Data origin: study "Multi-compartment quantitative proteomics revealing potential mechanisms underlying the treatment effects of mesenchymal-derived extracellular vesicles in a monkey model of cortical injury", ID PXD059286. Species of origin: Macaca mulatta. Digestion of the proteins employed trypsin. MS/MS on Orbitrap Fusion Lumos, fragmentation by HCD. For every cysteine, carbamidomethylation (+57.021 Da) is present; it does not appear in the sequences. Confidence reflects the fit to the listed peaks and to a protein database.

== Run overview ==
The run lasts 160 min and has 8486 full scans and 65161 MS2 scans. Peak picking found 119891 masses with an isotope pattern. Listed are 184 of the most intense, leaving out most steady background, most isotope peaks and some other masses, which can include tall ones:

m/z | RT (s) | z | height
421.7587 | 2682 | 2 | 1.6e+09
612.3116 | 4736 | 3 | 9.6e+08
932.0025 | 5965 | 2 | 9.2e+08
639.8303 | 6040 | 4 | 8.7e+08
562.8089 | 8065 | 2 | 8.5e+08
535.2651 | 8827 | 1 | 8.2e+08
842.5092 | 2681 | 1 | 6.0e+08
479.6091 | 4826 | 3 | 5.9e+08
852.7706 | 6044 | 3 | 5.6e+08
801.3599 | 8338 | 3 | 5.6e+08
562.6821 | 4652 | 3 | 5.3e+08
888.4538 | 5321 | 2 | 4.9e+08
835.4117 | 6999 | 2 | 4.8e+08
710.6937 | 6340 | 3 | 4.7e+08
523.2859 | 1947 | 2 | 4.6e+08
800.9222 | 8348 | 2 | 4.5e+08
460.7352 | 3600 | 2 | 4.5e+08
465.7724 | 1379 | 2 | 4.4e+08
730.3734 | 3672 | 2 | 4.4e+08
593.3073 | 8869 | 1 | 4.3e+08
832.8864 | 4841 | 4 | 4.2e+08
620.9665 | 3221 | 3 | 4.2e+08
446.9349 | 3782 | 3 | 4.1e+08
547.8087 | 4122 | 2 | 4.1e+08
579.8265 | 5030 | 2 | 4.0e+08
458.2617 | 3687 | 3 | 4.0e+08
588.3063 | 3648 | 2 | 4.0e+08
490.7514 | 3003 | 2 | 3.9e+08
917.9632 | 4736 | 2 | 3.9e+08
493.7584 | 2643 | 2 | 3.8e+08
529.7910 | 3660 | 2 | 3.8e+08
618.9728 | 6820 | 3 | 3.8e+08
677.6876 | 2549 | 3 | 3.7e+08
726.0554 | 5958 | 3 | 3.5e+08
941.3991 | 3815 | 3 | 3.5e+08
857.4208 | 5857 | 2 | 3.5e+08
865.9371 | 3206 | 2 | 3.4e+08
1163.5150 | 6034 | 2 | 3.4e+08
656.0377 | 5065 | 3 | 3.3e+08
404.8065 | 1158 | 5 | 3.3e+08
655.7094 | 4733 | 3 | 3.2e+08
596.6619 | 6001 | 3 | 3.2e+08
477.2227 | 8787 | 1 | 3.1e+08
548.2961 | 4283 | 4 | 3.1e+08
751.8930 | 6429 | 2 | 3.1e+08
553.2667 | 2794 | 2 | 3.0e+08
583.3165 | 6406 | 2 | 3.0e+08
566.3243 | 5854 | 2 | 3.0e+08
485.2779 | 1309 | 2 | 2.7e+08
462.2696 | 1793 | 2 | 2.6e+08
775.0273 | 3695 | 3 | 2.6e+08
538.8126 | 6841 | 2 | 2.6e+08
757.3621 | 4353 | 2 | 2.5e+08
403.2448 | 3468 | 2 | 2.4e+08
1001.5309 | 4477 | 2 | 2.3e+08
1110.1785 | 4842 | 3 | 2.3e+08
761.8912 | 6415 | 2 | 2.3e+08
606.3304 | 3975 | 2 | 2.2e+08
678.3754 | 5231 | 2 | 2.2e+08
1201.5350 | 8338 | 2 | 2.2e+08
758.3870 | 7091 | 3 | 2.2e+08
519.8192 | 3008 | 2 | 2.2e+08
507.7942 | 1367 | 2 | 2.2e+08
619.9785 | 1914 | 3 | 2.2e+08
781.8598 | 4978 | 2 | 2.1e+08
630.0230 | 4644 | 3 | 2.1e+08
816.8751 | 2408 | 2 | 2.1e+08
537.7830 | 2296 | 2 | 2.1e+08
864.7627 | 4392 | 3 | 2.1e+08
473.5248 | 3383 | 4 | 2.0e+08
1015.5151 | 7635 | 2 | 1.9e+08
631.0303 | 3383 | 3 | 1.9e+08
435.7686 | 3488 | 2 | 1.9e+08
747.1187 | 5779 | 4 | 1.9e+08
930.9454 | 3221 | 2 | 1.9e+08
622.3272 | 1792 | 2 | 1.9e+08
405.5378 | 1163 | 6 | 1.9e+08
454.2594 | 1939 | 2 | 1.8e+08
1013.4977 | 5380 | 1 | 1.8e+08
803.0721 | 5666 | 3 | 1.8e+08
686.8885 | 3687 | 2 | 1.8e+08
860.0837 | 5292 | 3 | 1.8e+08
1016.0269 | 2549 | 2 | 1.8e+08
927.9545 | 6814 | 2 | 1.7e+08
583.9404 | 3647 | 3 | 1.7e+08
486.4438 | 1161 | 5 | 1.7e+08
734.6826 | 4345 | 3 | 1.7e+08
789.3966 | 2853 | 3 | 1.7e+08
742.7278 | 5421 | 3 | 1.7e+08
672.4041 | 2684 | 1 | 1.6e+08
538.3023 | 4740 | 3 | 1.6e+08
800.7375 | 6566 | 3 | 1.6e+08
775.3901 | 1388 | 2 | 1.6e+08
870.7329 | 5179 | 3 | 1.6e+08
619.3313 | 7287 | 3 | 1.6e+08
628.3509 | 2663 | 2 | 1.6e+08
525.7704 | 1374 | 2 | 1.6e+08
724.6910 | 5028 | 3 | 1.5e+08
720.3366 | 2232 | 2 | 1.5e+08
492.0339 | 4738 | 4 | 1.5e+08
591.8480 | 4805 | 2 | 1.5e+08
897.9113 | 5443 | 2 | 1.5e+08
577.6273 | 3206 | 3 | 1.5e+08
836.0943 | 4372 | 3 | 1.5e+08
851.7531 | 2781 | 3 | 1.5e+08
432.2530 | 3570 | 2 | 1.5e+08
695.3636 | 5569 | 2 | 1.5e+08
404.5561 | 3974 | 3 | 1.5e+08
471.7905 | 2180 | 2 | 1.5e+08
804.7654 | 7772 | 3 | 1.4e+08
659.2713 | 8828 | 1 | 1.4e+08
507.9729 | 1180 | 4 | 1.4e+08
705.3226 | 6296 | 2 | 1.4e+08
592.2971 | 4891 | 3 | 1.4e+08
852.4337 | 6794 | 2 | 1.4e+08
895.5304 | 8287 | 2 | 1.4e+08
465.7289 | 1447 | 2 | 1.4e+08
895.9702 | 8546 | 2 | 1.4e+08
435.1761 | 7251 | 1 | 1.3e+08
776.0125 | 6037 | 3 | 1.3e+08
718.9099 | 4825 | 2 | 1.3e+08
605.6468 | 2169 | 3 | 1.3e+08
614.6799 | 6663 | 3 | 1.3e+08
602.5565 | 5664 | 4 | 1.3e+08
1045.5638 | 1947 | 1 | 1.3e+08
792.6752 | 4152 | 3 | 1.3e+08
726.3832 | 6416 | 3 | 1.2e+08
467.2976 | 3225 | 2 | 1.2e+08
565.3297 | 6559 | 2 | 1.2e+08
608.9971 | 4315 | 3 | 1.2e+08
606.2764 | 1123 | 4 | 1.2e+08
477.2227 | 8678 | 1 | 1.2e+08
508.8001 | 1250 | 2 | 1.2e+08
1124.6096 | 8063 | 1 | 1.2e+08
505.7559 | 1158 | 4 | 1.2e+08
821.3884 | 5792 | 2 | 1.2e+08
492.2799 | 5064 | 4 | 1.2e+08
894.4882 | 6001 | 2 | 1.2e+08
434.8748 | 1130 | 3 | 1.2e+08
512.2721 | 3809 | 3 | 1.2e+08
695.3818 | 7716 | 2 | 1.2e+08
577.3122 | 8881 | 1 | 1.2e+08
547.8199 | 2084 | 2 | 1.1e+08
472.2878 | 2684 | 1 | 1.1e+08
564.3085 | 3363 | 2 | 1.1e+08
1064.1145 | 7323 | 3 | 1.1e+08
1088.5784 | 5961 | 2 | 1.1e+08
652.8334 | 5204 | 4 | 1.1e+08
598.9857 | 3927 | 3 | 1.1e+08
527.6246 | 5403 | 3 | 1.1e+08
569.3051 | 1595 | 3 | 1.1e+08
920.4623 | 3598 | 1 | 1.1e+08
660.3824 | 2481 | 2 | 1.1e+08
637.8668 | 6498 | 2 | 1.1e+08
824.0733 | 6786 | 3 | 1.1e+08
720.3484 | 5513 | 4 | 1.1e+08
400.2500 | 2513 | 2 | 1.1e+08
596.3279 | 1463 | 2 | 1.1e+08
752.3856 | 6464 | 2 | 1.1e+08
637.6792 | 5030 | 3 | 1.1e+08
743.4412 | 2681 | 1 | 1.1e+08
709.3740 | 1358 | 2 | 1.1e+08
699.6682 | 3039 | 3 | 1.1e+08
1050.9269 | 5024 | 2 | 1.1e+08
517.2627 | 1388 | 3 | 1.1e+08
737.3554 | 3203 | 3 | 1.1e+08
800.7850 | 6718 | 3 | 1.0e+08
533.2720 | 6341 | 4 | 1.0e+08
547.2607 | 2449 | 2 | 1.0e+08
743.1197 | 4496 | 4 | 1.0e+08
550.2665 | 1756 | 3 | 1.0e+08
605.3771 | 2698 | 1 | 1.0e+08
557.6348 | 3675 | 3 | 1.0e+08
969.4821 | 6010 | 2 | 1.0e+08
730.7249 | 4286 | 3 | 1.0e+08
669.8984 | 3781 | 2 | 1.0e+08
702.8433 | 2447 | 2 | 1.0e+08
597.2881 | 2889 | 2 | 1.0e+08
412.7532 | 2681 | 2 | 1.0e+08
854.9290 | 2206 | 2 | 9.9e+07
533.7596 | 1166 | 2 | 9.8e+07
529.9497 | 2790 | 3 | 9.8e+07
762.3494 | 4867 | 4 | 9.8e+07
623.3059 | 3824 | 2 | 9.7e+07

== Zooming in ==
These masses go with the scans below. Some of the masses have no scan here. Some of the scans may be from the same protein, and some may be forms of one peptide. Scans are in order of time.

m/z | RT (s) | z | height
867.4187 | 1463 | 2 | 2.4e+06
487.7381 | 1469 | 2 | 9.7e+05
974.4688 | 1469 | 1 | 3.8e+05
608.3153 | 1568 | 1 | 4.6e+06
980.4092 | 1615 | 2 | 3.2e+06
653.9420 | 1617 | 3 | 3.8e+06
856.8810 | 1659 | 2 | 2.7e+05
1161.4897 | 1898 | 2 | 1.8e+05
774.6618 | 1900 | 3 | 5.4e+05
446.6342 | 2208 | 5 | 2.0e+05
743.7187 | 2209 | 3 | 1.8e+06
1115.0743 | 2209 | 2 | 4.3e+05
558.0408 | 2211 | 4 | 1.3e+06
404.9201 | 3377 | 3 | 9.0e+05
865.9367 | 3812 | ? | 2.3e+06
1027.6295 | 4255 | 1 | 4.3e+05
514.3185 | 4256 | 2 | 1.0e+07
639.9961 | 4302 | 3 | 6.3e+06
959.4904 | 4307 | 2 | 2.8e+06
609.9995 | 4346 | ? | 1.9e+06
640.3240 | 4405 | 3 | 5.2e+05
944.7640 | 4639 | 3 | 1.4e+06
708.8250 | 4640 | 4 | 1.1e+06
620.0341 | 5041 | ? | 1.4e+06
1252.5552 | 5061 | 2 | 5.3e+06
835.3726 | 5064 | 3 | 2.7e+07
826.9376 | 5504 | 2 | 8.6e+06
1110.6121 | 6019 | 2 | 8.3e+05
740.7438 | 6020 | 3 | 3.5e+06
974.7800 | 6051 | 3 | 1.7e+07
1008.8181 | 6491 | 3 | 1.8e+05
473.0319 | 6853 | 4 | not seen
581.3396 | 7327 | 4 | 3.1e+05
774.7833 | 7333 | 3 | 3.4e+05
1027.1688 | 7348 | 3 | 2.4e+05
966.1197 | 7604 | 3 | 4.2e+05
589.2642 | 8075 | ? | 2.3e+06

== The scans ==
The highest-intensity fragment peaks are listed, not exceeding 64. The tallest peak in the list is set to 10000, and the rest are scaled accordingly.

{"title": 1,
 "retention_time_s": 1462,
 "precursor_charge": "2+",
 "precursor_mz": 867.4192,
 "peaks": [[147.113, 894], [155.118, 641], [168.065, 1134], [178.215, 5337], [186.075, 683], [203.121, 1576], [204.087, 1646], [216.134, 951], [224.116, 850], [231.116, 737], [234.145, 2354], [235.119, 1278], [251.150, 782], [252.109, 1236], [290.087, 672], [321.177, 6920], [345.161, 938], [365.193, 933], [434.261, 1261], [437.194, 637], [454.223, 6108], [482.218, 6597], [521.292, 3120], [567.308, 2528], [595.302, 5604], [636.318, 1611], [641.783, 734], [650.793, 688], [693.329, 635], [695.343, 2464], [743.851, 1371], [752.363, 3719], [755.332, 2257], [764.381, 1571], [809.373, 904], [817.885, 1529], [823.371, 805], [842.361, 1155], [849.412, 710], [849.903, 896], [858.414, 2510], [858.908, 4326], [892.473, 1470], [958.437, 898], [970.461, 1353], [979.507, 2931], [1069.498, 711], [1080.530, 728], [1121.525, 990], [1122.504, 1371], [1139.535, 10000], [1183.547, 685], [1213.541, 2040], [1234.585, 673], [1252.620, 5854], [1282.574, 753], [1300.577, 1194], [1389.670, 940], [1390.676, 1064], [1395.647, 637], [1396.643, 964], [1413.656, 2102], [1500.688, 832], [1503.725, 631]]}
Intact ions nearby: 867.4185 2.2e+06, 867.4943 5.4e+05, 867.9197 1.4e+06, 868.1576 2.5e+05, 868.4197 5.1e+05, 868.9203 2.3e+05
Best hit: VMNHICSKQDSISSK (secure)
Protein: Alpha-albumin (EGK_15801, G7MT38)
Fragment assignments:
147.113: y1
203.121: a2
216.134: y2-H2O
224.116: int(NH-CO)
231.116: b2
234.145: y2
251.150: int(HI)
252.109: int(NH)
321.177: y3
345.161: b3
365.193: int(NHI)
434.261: y4
454.223: a4
482.218: b4
521.292: y5
567.308: a5
595.302: b5
636.318: y6
641.783: b11-H2O 2+
650.793: b11 2+
695.343: y12 2+
743.851: y13-NH3 2+
752.363: y13 2+
755.332: b6
764.381: y7
809.373: y14-NH3 2+
817.885: y14 2+
842.361: b7
858.414: precursor-H2O 2+
858.908: precursor-NH3 2+
892.473: y8
970.461: b8
979.507: y9
1121.525: y10-H2O
1122.504: y10-NH3
1139.535: y10
1213.541: b10
1252.620: y11
1282.574: b11-H2O
1300.577: b11
1389.670: y12
1390.676: y12 isotope
1395.647: b12-H2O
1396.643: b12-NH3
1413.656: b12
1500.688: b13
1503.725: y13

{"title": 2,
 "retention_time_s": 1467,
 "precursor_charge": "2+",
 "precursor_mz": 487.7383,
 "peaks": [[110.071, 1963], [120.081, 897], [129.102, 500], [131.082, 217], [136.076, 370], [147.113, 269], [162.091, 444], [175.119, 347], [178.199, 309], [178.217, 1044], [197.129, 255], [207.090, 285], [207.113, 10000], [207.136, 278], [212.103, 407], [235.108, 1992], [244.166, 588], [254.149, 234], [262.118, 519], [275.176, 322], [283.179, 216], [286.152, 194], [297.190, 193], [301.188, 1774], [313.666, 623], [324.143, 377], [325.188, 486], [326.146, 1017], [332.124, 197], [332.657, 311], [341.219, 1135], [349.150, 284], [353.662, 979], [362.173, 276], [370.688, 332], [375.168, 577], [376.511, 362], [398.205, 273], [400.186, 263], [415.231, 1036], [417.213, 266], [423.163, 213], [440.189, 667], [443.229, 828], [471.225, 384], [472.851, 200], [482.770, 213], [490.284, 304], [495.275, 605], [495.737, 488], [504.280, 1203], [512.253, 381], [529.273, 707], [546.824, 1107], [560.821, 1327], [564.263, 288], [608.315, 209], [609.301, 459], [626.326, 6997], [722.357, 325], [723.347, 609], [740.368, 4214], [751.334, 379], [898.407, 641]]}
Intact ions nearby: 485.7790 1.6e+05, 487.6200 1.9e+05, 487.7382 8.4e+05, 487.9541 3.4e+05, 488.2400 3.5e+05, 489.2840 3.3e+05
Best hit: SFNPNNPGK (secure)
Protein: Paraoxonase (EGK_13925, A0A8J8YIF5)
Fragment assignments:
120.081: immonium F
129.102: y1-H2O
147.113: y1
207.113: a2
212.103: int(NP)
235.108: b2
262.118: int(FN)
283.179: y3-H2O
301.188: y3
313.666: y6 2+
326.146: int(NPN)
332.124: b3-NH3
349.150: b3
362.173: y7-NH3 2+
370.688: y7 2+
398.205: y4-NH3
415.231: y4
440.189: int(NPNN)
529.273: y5
609.301: y6-NH3
626.326: y6
723.347: y7-NH3
740.368: y7

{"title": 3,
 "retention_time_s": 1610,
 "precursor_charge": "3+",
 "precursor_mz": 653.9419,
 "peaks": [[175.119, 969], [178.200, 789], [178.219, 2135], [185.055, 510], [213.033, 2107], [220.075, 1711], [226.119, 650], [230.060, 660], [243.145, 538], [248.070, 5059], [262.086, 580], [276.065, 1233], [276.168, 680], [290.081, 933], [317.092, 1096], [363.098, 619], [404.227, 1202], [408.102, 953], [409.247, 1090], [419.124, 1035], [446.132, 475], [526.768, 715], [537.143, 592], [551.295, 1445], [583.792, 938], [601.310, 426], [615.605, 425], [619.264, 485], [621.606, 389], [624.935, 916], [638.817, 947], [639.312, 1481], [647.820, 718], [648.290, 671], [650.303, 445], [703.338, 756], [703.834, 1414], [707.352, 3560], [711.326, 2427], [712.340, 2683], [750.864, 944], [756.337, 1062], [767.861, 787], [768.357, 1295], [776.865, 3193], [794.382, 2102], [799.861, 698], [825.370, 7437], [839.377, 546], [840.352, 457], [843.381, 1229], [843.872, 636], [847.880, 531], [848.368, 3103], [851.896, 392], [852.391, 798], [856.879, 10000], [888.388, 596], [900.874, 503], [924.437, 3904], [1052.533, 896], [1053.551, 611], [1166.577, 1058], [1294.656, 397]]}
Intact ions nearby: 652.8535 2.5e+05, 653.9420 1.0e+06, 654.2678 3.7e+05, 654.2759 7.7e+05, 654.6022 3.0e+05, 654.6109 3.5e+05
Best hit: SCCEEQNKVNCFQTR (secure)
Protein: Alpha-albumin (EGK_15801, G7MT38)
Fragment assignments:
175.119: y1
220.075: a2
230.060: b2-H2O
243.145: int(NK)
248.070: b2
262.086: int(CE-CO)
276.168: y2
290.081: int(CE)
404.227: y3
408.102: b3
419.124: int(CEE)
526.768: y8 2+
537.143: b4
551.295: y4
583.792: y9 2+
624.935: y14 3+
638.817: y10-H2O 2+
639.312: y10-NH3 2+
647.820: y10 2+
703.338: y11-H2O 2+
703.834: y11-NH3 2+
711.326: y5
712.340: y11 2+
767.861: y12-H2O 2+
768.357: y12-NH3 2+
776.865: y12 2+
825.370: y6
847.880: y13-H2O 2+
848.368: y13-NH3 2+
856.879: y13 2+
924.437: y7
1052.533: y8
1166.577: y9

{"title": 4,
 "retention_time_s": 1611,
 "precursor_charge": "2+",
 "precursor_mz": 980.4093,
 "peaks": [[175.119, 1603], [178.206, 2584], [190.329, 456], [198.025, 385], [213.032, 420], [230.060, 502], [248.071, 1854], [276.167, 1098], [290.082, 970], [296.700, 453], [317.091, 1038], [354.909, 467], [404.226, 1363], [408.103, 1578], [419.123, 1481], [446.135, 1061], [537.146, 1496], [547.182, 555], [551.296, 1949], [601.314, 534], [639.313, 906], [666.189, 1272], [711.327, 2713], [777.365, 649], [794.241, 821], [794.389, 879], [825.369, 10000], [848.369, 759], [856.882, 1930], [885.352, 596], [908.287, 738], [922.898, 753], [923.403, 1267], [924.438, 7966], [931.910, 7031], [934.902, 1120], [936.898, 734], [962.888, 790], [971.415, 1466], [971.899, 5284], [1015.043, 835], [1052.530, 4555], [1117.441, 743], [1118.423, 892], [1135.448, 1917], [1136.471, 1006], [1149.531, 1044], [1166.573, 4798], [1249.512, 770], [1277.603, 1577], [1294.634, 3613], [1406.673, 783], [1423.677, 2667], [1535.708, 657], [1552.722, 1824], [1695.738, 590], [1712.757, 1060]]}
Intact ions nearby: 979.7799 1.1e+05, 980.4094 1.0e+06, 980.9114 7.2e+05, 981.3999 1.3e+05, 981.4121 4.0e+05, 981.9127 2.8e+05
Same neutral mass as scan 3, in a different charge state and at about the same time. Recurring here: that scan's y3, y4, y5, y6, y7, y8, y9 and y13 2+.
Best hit: SCCEEQNKVNCFQTR (secure)
Protein: Alpha-albumin (EGK_15801, G7MT38)
Fragment assignments:
175.119: y1
230.060: b2-H2O
248.071: b2
276.167: y2
290.082: int(CE)
404.226: y3
408.103: b3
419.123: int(CEE)
537.146: b4
547.182: int(CEEQ)
551.296: y4
639.313: y10-NH3 2+
666.189: b5
711.327: y5
794.241: b6
825.369: y6
848.369: y13-NH3 2+
856.882: y13 2+
908.287: b7
924.438: y7
936.898: y14 2+
971.415: precursor-H2O 2+
971.899: precursor-NH3 2+
1052.530: y8
1117.441: b9-H2O
1118.423: b9-NH3
1135.448: b9
1166.573: y9
1249.512: b10
1277.603: y10-NH3
1294.634: y10
1406.673: y11-NH3
1423.677: y11
1535.708: y12-NH3
1552.722: y12
1695.738: y13-NH3
1712.757: y13

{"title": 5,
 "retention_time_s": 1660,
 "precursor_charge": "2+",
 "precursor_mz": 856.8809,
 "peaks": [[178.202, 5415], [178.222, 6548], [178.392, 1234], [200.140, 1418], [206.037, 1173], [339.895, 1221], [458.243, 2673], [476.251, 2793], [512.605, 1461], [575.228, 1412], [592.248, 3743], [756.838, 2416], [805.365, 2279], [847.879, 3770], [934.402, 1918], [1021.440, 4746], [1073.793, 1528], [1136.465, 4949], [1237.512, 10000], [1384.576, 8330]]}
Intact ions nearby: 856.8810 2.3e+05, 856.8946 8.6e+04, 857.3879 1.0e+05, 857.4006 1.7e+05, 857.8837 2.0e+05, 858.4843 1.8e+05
Best hit: EAKFTDSENVCQER (secure)
Protein: Alpha-albumin (EGK_15801, G7MT38)
Fragment assignments:
200.140: int(AK)
458.243: b4-H2O
476.251: b4
575.228: y4-NH3
592.248: y4
756.838: y12 2+
805.365: y6
847.879: precursor-H2O 2+
934.402: y7
1021.440: y8
1136.465: y9
1237.512: y10
1384.576: y11

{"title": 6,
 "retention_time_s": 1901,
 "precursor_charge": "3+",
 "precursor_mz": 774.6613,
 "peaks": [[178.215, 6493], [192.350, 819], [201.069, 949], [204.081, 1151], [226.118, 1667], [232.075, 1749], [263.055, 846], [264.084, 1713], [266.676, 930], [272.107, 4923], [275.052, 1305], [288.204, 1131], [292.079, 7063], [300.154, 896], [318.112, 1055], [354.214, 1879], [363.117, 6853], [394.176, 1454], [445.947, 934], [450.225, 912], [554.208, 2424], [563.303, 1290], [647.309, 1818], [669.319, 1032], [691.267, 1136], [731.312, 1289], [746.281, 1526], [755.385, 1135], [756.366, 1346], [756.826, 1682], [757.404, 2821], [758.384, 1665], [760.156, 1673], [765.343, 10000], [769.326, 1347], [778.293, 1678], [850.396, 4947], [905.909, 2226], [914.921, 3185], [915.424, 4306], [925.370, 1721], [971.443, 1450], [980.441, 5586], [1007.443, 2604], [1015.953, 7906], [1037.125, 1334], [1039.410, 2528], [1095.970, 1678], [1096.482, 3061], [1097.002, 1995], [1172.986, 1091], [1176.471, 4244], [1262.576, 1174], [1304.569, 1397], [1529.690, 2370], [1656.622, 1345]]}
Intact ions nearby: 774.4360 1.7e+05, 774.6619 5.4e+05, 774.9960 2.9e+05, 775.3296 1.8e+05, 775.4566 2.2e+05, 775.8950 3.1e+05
Best hit: MCAMEGLPQKHNFSHCCSK (secure)
Protein: Alpha-albumin (EGK_15801, G7MT38)
Fragment assignments:
204.081: int(CA-CO)
226.118: int(PQ)
232.075: int(CA)
264.084: a2
292.079: b2
300.154: int(EGL)
318.112: int(MEG)
354.214: int(PQK)
363.117: b3
394.176: y3
554.208: y4
691.267: y5
756.826: y12-NH3 2+
765.343: y12 2+
778.293: y6
850.396: y14 2+
905.909: y15-H2O 2+
914.921: y15 2+
915.424: y15 2+ isotope
925.370: y7
980.441: y16 2+
1007.443: y17-NH3 2+
1015.953: y17 2+
1039.410: y8
1095.970: y18 2+
1176.471: y9
1304.569: y10
1529.690: y12

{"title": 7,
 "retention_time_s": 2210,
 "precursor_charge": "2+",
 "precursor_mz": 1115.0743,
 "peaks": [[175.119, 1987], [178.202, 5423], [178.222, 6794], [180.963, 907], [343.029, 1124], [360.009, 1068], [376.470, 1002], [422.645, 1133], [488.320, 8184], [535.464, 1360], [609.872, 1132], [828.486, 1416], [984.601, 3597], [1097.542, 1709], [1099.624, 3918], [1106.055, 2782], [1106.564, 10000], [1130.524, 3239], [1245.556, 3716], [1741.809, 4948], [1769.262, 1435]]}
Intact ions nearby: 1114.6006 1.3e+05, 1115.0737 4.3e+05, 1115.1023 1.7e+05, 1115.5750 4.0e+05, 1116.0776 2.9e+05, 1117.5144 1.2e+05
Best hit: GQCIINSNKDDRPKDLSLR (probable)
Protein: Alpha-albumin (EGK_15801, G7MT38)
Fragment assignments:
175.119: y1
488.320: y4
828.486: y7
984.601: y8
1099.624: y9
1106.055: precursor-H2O 2+
1106.564: precursor-NH3 2+
1130.524: b10
1245.556: b11
1741.809: b15

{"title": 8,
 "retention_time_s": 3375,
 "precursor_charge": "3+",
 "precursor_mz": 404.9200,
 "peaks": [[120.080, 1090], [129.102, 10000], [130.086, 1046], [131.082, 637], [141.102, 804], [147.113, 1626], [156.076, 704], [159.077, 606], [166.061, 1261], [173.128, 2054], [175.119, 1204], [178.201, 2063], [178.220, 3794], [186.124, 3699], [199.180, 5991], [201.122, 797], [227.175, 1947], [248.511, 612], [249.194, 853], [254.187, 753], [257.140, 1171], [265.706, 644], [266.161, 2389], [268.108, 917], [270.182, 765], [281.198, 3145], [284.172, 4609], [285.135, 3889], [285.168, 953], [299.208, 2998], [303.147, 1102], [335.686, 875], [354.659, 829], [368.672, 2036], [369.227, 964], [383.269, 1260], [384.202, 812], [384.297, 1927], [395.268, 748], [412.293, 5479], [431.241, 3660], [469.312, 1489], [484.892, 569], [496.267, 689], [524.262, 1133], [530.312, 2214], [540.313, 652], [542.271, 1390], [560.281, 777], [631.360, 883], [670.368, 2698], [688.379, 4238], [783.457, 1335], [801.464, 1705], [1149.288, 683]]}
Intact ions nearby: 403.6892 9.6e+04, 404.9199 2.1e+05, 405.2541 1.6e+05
Best hit: GKLLIGTVFHK (probable)
Protein: Paraoxonase (EGK_13925, A0A8J8YIF5)
Fragment assignments:
120.080: immonium F
129.102: y1-H2O
130.086: y1-NH3
131.082: int(GT-CO)
141.102: b3-H2O 2+
147.113: y1
159.077: int(GT)
173.128: int(TV-CO)
186.124: b2
199.180: int(LL-CO)
201.122: int(TV)
227.175: int(LL)
254.187: b5-H2O 2+
257.140: int(FH-CO)
266.161: y2-H2O
281.198: b3-H2O
284.172: y2
285.135: int(FH)
299.208: b3
335.686: y6-H2O 2+
384.202: int(VFH)
384.297: a4
395.268: b4-NH3
412.293: b4
431.241: y3
530.312: y4
631.360: y5
670.368: y6-H2O
688.379: y6
783.457: y7-H2O
801.464: y7

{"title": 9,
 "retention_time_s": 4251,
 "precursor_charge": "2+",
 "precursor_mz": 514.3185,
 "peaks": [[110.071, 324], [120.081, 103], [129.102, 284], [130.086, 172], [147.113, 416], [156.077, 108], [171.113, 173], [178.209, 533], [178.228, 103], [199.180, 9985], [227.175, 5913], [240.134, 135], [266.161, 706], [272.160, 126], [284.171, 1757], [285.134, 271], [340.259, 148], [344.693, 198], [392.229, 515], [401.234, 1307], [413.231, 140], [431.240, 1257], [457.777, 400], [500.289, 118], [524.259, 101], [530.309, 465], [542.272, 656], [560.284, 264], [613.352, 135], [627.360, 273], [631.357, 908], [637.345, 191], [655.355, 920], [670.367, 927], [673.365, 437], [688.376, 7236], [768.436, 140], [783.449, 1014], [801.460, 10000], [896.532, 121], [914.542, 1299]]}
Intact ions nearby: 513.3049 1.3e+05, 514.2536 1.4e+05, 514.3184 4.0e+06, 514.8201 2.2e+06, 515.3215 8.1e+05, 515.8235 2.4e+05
Against scan 8, the neutral mass is about 185.12 Da lighter. Recurring here: scan 8's y1, y2, y3, y4, y5, y6 and y7. Shifted by that mass: that scan's b4 to 227.175 (b2 here).
Best hit: LLIGTVFHK (probable)
Protein: Paraoxonase (EGK_13925, A0A8J8YIF5)
Fragment assignments:
110.071: immonium H
120.081: immonium F
129.102: y1-H2O
130.086: y1-NH3
147.113: y1
171.113: int(IG)
199.180: a2
227.175: b2
266.161: y2-H2O
272.160: int(IGT)
284.171: y2
285.134: int(FH)
340.259: b3
344.693: y6 2+
392.229: y7-H2O 2+
401.234: y7 2+
413.231: y3-H2O
431.240: y3
457.777: y8 2+
530.309: y4
631.357: y5
670.367: y6-H2O
688.376: y6
783.449: y7-H2O
801.460: y7
896.532: y8-H2O
914.542: y8

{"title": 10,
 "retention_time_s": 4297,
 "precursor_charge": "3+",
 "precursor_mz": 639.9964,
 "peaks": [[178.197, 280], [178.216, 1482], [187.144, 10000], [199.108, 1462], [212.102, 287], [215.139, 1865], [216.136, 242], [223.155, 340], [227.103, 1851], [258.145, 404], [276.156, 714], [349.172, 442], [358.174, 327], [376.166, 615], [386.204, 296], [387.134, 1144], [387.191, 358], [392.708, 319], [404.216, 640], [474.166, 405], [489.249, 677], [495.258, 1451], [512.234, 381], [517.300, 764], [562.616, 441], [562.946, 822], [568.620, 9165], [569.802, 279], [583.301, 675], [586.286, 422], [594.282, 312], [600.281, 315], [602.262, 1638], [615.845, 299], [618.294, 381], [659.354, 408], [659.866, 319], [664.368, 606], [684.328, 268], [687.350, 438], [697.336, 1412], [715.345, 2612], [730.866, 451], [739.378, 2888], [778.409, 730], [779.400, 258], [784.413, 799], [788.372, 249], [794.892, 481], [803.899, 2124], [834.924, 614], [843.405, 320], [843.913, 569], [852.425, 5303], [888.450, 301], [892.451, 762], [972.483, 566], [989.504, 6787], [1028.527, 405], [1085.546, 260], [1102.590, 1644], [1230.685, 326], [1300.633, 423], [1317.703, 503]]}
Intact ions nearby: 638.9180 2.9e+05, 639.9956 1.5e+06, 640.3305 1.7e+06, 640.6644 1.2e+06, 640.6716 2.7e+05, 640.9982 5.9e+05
Best hit: TLPECSKLPNNFLQEK (secure)
Protein: Alpha-albumin (EGK_15801, G7MT38)
Fragment assignments:
187.144: a2
199.108: int(PE-CO)
212.102: int(PN)
215.139: b2
216.136: int(SK)
227.103: int(PE)
258.145: y2-H2O
276.156: y2
376.166: int(CSK)
386.204: y3-H2O
387.134: int(PEC)
387.191: y3-NH3
404.216: y3
474.166: int(PECS)
489.249: int(CSKL)
495.258: y8 2+
517.300: y4
568.620: y14 3+
602.262: int(PECSK)
615.845: y10 2+
664.368: y5
715.345: int(PECSKL)
730.866: y12-NH3 2+
739.378: y12 2+
778.409: y6
794.892: y13-H2O 2+
803.899: y13 2+
843.913: y14-NH3 2+
852.425: y14 2+
892.451: y7
972.483: y8-NH3
989.504: y8
1102.590: y9
1230.685: y10

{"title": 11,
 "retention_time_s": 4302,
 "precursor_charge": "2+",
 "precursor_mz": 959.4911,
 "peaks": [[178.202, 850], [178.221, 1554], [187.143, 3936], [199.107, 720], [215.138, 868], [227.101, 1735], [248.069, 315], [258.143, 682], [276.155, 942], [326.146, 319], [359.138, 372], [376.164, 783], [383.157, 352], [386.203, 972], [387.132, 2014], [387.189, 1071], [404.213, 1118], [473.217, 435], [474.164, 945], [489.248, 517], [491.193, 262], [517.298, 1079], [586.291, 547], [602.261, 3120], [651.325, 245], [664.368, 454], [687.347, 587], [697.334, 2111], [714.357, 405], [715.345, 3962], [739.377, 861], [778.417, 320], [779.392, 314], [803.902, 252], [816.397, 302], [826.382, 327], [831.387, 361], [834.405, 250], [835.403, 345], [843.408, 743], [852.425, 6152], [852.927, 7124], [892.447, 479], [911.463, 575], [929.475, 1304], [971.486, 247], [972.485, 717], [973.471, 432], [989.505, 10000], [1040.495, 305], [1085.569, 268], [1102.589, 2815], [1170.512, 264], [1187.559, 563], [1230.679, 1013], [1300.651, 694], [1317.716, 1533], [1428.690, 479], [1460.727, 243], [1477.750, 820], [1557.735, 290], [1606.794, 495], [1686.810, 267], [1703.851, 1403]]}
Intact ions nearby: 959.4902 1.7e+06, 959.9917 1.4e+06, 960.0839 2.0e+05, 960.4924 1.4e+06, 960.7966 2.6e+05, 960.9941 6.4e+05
The same neutral mass as scan 10, at another charge and at about the same time. Shared peaks include that scan's y6, y7, y8, y9, y10, y12 2+, y13 2+ and y14 2+.
Best hit: TLPECSKLPNNFLQEK (secure)
Protein: Alpha-albumin (EGK_15801, G7MT38)
Fragment assignments:
187.143: a2
199.107: int(PE-CO)
215.138: b2
227.101: int(PE)
248.069: int(CS)
258.143: y2-H2O
276.155: y2
326.146: int(PNN)
376.164: int(CSK)
386.203: y3-H2O
387.132: int(PEC)
387.189: y3-NH3
404.213: y3
473.217: int(PNNF)
474.164: int(PECS)
489.248: int(CSKL)
517.298: y4
602.261: int(PECSK)
664.368: y5
714.357: int(PNNFLQ)
715.345: int(PECSKL)
739.377: y12 2+
778.417: y6
803.902: y13 2+
816.397: b7
843.408: y14-H2O 2+
852.425: y14 2+
852.927: y14 2+ isotope
892.447: y7
911.463: b8-H2O
929.475: b8
971.486: y8-H2O
972.485: y8-NH3
989.505: y8
1085.569: y9-NH3
1102.589: y9
1230.679: y10
1317.716: y11
1460.727: y12-NH3
1477.750: y12
1606.794: y13
1686.810: y14-NH3
1703.851: y14

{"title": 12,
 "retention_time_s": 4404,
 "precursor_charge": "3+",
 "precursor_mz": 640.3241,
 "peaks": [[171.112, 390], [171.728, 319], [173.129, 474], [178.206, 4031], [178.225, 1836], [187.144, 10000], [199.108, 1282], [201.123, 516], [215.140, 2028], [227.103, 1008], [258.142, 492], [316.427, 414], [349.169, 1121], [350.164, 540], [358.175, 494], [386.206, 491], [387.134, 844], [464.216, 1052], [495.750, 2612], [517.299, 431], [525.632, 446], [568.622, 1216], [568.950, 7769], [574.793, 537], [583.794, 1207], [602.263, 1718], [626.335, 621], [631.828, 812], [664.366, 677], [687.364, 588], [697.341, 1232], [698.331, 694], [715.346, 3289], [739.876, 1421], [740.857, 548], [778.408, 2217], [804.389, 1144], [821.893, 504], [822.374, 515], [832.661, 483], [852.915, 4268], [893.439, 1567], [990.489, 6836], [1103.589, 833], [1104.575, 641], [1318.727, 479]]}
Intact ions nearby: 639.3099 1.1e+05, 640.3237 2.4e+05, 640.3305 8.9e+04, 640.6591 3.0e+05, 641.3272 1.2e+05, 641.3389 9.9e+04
Against scan 11, this peptide measures about 0.98 Da heavier. The peaks in common include scan 11's b2, y4, y5 and y6. Shifted by that mass, divided by the ion's charge: scan 11's y7 to 893.439, y8 to 990.489, y9 to 1103.589, y12 2+ to 739.876, y13 2+ to 804.389.
Best hit: TLPECSKLPN(+0.98)NFLQEK (probable)
Protein: Alpha-albumin (EGK_15801, G7MT38)
Fragment assignments:
187.144: a2
199.108: int(PE-CO)
215.140: b2
227.103: int(PE)
258.142: y2-H2O
386.206: y3-H2O
387.134: int(PEC)
495.750: y8 2+
517.299: y4
568.950: y14 3+
602.263: int(PECSK)
664.366: y5
715.346: int(PECSKL)
739.876: y12 2+
778.408: y6
804.389: y13 2+
852.915: y14 2+
893.439: y7
990.489: y8
1103.589: y9

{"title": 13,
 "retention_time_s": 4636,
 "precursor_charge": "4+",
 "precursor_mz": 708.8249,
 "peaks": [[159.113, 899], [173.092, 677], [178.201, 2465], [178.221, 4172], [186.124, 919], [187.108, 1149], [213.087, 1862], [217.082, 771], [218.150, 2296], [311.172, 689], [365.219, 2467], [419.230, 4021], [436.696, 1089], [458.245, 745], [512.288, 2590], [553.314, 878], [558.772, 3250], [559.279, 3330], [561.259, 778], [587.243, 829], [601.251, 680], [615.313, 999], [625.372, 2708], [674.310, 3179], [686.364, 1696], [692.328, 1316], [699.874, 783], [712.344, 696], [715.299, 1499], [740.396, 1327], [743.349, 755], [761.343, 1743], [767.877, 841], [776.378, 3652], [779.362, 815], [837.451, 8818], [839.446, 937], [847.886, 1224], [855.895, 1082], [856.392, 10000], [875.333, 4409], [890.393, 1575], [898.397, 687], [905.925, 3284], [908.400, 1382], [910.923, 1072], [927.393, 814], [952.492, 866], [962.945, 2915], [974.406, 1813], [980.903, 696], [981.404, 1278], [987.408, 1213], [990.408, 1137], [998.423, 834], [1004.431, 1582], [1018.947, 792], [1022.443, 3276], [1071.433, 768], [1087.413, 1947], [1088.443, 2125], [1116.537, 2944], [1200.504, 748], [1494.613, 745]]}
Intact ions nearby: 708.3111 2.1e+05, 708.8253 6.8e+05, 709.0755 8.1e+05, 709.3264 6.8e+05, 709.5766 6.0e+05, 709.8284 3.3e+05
Best hit: EAKFTDSENVCQERDADPDIFFAK (secure)
Protein: Alpha-albumin (EGK_15801, G7MT38)
Fragment assignments:
173.092: a2
213.087: int(DP)
217.082: int(TD)
218.150: y2
311.172: b3-H2O
365.219: y3
419.230: y7 2+
458.245: b4-H2O
512.288: y4
561.259: b10 2+
625.372: y5
674.310: b6-H2O
692.328: b6
712.344: y12 2+
740.396: y6
761.343: b7-H2O
776.378: y13 2+
779.362: b7
837.451: y7
847.886: b14 2+
856.392: y14 2+
890.393: b8-H2O
905.925: y15 2+
908.400: b8
962.945: y16 2+
998.423: b17 2+
1004.431: b9-H2O
1018.947: y17-NH3 2+
1022.443: b9

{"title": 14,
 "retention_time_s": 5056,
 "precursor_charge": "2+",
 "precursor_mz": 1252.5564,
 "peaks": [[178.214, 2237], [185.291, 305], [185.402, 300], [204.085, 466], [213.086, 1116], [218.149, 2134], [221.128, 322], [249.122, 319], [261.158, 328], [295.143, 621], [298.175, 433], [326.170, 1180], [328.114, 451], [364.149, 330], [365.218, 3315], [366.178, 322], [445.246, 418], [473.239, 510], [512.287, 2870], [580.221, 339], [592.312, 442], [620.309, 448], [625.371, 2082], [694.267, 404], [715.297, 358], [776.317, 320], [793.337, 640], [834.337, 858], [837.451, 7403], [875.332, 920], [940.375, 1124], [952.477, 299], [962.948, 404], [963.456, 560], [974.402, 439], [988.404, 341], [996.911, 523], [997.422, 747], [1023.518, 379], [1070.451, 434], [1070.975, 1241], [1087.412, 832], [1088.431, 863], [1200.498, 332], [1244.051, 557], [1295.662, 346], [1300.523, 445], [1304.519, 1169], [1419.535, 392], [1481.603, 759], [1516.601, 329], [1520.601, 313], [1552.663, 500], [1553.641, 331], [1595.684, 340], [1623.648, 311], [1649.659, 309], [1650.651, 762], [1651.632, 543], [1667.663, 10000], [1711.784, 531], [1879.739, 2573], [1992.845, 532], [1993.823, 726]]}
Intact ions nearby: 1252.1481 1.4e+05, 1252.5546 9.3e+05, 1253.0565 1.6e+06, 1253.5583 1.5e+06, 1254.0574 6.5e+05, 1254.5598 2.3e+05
Relative to scan 13, this peptide measures about 328.17 Da lighter. Shared peaks include scan 13's y2, y3, y4, y5, y7 and y16 2+. Shifted by that mass, divided by the ion's charge: that scan's b6 to 364.149 (b3 here), b8 to 580.221 (b5 here), b9 to 694.267 (b6 here), b17 2+ to 834.337 (b14 2+ here).
Best hit: FTDSENVCQERDADPDIFFAK (secure)
Protein: Alpha-albumin (EGK_15801, G7MT38)
Fragment assignments:
213.086: int(DP)
218.149: y2
221.128: a2
249.122: b2
261.158: int(IF)
295.143: int(FF)
326.170: int(PDI)
328.114: int(DPD)
364.149: b3
365.218: y3
473.239: int(PDIF)
512.287: y4
580.221: b5
620.309: int(PDIFF)
625.371: y5
694.267: b6
776.317: b7-NH3
793.337: b7
834.337: b14 2+
837.451: y7
940.375: b16 2+
952.477: y8
962.948: y16 2+
963.456: y16 2+ isotope
988.404: b17-NH3 2+
996.911: b17 2+
1023.518: y9
1070.451: b18 2+
1070.975: y18 2+
1244.051: precursor-NH3 2+
1481.603: b12
1649.659: b14-H2O
1650.651: b14-NH3
1667.663: b14
1711.784: y14
1879.739: b16
1992.845: b17

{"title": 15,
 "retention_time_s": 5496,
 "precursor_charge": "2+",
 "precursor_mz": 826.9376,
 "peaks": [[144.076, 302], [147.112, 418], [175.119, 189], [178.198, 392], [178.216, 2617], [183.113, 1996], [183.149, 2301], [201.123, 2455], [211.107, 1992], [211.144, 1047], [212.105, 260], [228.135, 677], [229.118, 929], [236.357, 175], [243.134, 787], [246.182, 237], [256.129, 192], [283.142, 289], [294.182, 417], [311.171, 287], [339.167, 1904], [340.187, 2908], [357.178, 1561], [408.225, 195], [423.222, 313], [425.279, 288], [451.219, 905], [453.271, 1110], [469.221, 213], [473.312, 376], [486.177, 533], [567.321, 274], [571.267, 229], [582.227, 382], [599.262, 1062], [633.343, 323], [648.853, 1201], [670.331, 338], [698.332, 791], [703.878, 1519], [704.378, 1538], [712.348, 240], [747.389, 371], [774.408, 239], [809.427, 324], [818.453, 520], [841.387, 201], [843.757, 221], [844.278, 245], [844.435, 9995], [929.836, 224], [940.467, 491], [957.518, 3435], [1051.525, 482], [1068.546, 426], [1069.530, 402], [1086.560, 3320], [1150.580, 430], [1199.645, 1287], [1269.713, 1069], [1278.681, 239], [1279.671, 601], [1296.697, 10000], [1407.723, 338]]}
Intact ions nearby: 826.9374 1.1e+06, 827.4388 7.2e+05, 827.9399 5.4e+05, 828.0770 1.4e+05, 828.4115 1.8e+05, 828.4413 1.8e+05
Best hit: EVQPIELPNCNLVK (secure)
Protein: Paraoxonase (EGK_13925, A0A8J8YIF5)
Fragment assignments:
147.112: y1
183.149: int(PI-CO)
201.123: a2
211.107: b2-H2O
211.144: int(PI)
212.105: int(PN)
228.135: int(VQ)
229.118: b2
243.134: int(IE)
246.182: y2
339.167: b3-H2O
340.187: int(PIE)
357.178: b3
453.271: int(PIEL)
473.312: y4
486.177: int(PNCN)
567.321: b5
599.262: int(PNCNL)
633.343: y5
648.853: y11 2+
698.332: int(PNCNLV)
703.878: y12-H2O 2+
704.378: y12-NH3 2+
747.389: y6
844.435: y7
957.518: y8
1068.546: y9-H2O
1069.530: y9-NH3
1086.560: y9
1199.645: y10
1278.681: y11-H2O
1279.671: y11-NH3
1296.697: y11
1407.723: y12-NH3

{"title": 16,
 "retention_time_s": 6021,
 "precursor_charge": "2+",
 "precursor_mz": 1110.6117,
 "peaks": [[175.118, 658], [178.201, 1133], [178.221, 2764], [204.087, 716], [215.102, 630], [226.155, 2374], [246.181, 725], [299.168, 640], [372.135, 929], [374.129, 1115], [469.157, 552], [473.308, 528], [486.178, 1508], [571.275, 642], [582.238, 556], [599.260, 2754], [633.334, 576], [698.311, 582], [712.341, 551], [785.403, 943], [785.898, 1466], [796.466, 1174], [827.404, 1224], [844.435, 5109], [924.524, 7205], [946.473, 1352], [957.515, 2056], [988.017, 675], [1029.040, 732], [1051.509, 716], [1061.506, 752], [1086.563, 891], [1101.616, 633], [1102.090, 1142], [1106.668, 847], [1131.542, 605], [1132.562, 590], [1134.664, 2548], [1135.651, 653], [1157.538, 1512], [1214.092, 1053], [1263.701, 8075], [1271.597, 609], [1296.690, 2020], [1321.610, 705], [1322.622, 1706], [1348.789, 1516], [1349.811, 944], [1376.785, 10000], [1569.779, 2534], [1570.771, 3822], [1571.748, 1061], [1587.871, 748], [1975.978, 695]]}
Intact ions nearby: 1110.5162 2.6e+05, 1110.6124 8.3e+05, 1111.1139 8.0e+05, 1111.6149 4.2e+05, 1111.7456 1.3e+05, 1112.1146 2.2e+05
Against scan 15, this peptide measures about 567.35 Da heavier. Shared peaks include scan 15's y2, y4, y5, y7, y8, y9 and y11. Shifted by that mass: that scan's b2 to 796.466 (b7 here), b3 to 924.524 (b8 here), b5 to 1134.664 (b10 here).
Best hit: LNALREVQPIELPNCNLVK (secure)
Protein: Paraoxonase (EGK_13925, A0A8J8YIF5)
Fragment assignments:
246.181: y2
299.168: b3
372.135: int(PNC)
473.308: y4
486.178: int(PNCN)
599.260: int(PNCNL)
633.334: y5
796.466: b7
827.404: y7-NH3
844.435: y7
924.524: b8
957.515: y8
988.017: b17 2+
1029.040: b18-NH3 2+
1086.563: y9
1101.616: precursor-H2O 2+
1102.090: precursor-NH3 2+
1106.668: a10
1134.664: b10
1263.701: b11
1296.690: y11
1348.789: a12
1376.785: b12
1587.871: b14

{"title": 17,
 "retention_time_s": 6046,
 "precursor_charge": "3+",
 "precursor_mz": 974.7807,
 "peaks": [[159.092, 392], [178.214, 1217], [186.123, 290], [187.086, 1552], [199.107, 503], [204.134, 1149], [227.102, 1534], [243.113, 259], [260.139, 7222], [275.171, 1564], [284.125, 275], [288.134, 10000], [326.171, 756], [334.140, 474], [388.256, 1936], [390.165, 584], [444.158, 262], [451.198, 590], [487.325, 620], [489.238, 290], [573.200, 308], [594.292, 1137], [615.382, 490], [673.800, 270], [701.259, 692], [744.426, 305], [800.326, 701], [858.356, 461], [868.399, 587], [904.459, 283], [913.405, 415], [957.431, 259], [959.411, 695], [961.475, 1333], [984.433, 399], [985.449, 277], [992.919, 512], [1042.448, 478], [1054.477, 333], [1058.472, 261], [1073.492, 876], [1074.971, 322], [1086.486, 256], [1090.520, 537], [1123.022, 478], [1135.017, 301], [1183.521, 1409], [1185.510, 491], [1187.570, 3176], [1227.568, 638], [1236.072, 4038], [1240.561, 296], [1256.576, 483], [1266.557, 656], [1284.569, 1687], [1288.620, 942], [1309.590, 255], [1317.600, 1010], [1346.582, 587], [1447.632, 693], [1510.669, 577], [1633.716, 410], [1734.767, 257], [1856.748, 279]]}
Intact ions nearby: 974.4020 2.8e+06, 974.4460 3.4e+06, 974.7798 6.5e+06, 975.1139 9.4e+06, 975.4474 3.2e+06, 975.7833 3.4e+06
Best hit: no reliable match
Part of the spectrum fits: TWYPEVPRCEWETPEGCEQVLAGK/3 at m/z 974.45, with y2 204.134, y3 275.171, b2 288.134, y4 388.256, b3 451.198, y5 487.325, y6 615.382, y7 744.426, y8 904.459, y9 961.475, y10 1090.520, y11 1187.570, y12 1288.620, b12 1633.716, b13 1734.767

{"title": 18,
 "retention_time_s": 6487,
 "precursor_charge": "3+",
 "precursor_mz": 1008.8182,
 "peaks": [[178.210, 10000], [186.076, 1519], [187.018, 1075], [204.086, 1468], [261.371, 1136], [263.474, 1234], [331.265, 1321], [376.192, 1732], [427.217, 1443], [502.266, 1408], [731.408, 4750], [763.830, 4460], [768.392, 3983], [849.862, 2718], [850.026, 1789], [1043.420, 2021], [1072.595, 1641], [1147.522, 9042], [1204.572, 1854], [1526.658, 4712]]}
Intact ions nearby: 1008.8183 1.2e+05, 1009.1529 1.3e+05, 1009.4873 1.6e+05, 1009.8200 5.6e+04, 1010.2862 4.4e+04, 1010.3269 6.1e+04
Best hit: KADVGFLPPFPTLDPEEKCQSYESNR (uncertain)
Protein: Alpha-albumin (EGK_15801, G7MT38), if the peptide is right
Fragment assignments:
376.192: y3
427.217: int(PTLD)
731.408: b7
763.830: y12 2+
1043.420: y8
1147.522: y19 2+
1526.658: y12

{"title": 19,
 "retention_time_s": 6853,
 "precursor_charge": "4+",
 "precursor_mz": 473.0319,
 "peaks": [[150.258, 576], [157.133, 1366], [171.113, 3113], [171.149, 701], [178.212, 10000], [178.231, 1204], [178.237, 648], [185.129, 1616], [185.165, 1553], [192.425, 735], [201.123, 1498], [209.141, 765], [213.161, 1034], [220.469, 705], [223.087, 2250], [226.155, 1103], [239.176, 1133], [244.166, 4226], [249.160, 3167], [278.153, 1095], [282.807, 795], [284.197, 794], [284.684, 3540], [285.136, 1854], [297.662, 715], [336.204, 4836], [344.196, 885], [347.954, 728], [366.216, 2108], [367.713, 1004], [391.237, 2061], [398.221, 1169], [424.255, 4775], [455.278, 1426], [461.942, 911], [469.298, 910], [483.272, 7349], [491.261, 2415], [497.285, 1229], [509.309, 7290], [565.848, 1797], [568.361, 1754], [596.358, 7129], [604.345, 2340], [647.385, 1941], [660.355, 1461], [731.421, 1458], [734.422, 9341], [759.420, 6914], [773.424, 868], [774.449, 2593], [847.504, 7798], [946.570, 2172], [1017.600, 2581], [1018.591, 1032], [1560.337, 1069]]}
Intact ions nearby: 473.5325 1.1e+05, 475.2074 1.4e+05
Best hit: VVHFIYIAVLSQKFPK (secure)
Protein: Alpha-albumin (EGK_15801, G7MT38)
Fragment assignments:
157.133: int(IA-CO)
171.113: int(AV)
171.149: a2
185.129: int(IA)
185.165: int(VL-CO)
201.123: int(LS)
213.161: int(VL)
226.155: y2-H2O
244.166: y2
284.197: int(IAV)
285.136: int(HF)
336.204: b3
367.713: y6 2+
391.237: y3
398.221: int(HFI)
424.255: y7 2+
455.278: a4
483.272: b4
491.261: int(SQKF)
497.285: int(VHFI)
509.309: y9 2+
565.848: y10 2+
568.361: a5
596.358: b5
647.385: y5
731.421: a6
734.422: y6
759.420: b6
847.504: y7
946.570: y8
1017.600: y9

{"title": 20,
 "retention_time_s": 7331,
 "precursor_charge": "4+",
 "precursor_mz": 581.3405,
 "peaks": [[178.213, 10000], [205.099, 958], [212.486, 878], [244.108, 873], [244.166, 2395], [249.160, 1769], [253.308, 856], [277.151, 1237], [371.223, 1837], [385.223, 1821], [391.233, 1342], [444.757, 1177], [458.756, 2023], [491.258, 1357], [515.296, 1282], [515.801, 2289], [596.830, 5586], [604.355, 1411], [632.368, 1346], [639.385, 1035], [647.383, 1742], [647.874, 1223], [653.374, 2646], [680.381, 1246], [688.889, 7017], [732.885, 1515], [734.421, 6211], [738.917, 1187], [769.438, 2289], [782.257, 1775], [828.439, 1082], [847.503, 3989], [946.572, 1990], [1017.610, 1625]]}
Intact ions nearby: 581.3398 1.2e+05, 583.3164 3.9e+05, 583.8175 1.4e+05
Against scan 19, the neutral mass is about 433.23 Da heavier. Recurring here: scan 19's y2, y3, y5, y6, y7, y8 and y9. Shifted by that mass: that scan's b3 to 769.438 (b7 here).
Best hit: FGTKVVHFIYIAVLSQKFPK (secure)
Protein: Alpha-albumin (EGK_15801, G7MT38)
Fragment assignments:
205.099: b2
244.166: y2
385.223: b7 2+
391.233: y3
458.756: b8 2+
491.258: int(SQKF)
515.296: b9 2+
596.830: b10 2+
632.368: b6
647.383: y5
653.374: b11 2+
680.381: b12-NH3 2+
688.889: b12 2+
734.421: y6
769.438: b7
847.503: y7
946.572: y8
1017.610: y9

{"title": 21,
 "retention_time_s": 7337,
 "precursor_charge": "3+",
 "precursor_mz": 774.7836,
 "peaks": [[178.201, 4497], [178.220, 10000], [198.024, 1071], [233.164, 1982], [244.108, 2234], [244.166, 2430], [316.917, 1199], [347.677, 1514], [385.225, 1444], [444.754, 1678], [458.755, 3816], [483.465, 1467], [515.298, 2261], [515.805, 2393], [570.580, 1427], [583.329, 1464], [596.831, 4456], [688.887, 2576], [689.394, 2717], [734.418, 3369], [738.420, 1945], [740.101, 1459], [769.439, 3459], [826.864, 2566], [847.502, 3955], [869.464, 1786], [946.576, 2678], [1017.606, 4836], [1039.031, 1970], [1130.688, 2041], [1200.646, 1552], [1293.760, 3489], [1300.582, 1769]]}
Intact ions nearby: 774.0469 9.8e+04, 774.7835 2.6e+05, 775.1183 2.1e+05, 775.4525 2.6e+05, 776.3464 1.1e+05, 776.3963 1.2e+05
The same neutral mass as scan 20, at another charge and at about the same time. Shared peaks include scan 20's b9 2+, b10 2+, b12 2+, y2, y6, y7, y8 and y9.
Best hit: FGTKVVHFIYIAVLSQKFPK (probable)
Protein: Alpha-albumin (EGK_15801, G7MT38)
Fragment assignments:
244.166: y2
385.225: b7 2+
458.755: b8 2+
515.298: b9 2+
596.831: b10 2+
688.887: b12 2+
689.394: b12 2+ isotope
734.418: y6
738.420: b13 2+
769.439: b7
847.502: y7
946.576: y8
1017.606: y9
1130.688: y10
1293.760: y11

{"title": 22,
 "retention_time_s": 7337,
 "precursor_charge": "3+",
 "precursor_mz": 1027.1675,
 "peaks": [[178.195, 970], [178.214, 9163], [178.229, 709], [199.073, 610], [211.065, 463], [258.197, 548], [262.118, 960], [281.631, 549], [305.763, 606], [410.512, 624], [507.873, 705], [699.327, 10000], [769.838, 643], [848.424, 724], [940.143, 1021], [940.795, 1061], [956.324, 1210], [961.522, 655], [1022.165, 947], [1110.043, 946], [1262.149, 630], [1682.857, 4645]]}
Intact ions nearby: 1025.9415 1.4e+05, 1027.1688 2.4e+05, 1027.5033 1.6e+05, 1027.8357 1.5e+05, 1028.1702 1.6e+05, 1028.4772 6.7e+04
Best hit: no reliable match

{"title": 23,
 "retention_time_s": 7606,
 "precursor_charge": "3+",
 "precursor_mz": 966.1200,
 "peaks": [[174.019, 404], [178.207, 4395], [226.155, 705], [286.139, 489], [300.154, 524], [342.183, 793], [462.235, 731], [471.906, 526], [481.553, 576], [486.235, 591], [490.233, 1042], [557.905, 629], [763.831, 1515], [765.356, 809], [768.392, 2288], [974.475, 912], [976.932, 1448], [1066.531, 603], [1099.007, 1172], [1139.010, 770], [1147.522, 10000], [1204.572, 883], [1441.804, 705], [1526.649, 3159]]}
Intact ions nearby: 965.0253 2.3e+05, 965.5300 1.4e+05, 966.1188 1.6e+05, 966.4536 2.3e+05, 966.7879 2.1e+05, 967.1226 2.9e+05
Best hit: ADVGFLPPFPTLDPEEKCQSYESNR (probable)
Protein: Alpha-albumin (EGK_15801, G7MT38)
Fragment assignments:
286.139: b3
342.183: int(PPF)
462.235: a5
490.233: b5
763.831: y12 2+
976.932: y16 2+
1099.007: y18 2+
1139.010: y19-NH3 2+
1147.522: y19 2+
1526.649: y12

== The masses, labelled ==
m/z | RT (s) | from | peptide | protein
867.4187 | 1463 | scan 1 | VMNHICSKQDSISSK | Alpha-albumin (G7MT38)
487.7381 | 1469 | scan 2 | SFNPNNPGK | Paraoxonase (A0A8J8YIF5)
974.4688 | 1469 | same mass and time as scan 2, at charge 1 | SFNPNNPGK | Paraoxonase (A0A8J8YIF5)
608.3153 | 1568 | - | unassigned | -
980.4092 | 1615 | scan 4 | SCCEEQNKVNCFQTR | Alpha-albumin (G7MT38)
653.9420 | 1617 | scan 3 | SCCEEQNKVNCFQTR | Alpha-albumin (G7MT38)
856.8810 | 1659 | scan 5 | EAKFTDSENVCQER | Alpha-albumin (G7MT38)
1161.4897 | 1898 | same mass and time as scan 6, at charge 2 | MCAMEGLPQKHNFSHCCSK | Alpha-albumin (G7MT38)
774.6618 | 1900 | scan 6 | MCAMEGLPQKHNFSHCCSK | Alpha-albumin (G7MT38)
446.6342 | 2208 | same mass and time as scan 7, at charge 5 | GQCIINSNKDDRPKDLSLR | Alpha-albumin (G7MT38)
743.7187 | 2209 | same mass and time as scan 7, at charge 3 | GQCIINSNKDDRPKDLSLR | Alpha-albumin (G7MT38)
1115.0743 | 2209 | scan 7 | GQCIINSNKDDRPKDLSLR | Alpha-albumin (G7MT38)
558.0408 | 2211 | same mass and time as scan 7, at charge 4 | GQCIINSNKDDRPKDLSLR | Alpha-albumin (G7MT38)
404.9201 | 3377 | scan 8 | GKLLIGTVFHK | Paraoxonase (A0A8J8YIF5)
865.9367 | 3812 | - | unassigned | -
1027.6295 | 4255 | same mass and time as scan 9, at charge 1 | LLIGTVFHK | Paraoxonase (A0A8J8YIF5)
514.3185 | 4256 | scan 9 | LLIGTVFHK | Paraoxonase (A0A8J8YIF5)
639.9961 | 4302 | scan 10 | TLPECSKLPNNFLQEK | Alpha-albumin (G7MT38)
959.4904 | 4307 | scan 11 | TLPECSKLPNNFLQEK | Alpha-albumin (G7MT38)
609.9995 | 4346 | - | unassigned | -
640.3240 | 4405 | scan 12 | TLPECSKLPN(+0.98)NFLQEK | Alpha-albumin (G7MT38)
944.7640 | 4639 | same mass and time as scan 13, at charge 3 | EAKFTDSENVCQERDADPDIFFAK | Alpha-albumin (G7MT38)
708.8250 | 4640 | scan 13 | EAKFTDSENVCQERDADPDIFFAK | Alpha-albumin (G7MT38)
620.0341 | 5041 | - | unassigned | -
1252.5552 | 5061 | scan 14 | FTDSENVCQERDADPDIFFAK | Alpha-albumin (G7MT38)
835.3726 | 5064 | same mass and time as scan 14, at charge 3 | FTDSENVCQERDADPDIFFAK | Alpha-albumin (G7MT38)
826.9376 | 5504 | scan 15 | EVQPIELPNCNLVK | Paraoxonase (A0A8J8YIF5)
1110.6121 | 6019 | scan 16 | LNALREVQPIELPNCNLVK | Paraoxonase (A0A8J8YIF5)
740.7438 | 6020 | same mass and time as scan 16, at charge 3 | LNALREVQPIELPNCNLVK | Paraoxonase (A0A8J8YIF5)
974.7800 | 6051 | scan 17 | unassigned | -
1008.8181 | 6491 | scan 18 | KADVGFLPPFPTLDPEEKCQSYESNR (uncertain) | Alpha-albumin (G7MT38), if the peptide is right
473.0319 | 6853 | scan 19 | VVHFIYIAVLSQKFPK | Alpha-albumin (G7MT38)
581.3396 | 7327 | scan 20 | FGTKVVHFIYIAVLSQKFPK | Alpha-albumin (G7MT38)
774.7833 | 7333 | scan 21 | FGTKVVHFIYIAVLSQKFPK | Alpha-albumin (G7MT38)
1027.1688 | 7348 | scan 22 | unassigned | -
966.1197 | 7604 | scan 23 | ADVGFLPPFPTLDPEEKCQSYESNR | Alpha-albumin (G7MT38)
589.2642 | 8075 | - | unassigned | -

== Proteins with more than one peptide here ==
- Scans 1, 3, 4, 5, 6, 7, 10, 11, 12, 13, 14, 19, 20, 21 and 23: 11 peptides of Alpha-albumin (EGK_15801, G7MT38). These scans cover residues 79-113, 128-152, 188-202, 227-246, 281-295 and 308-350 of its 596 residues. Scan 18 may belong here too.
- Scans 2, 8, 9, 15 and 16: 5 peptides of Paraoxonase (EGK_13925, A0A8J8YIF5). These scans cover residues 28-46, 76-84 and 339-349 of its 355 residues.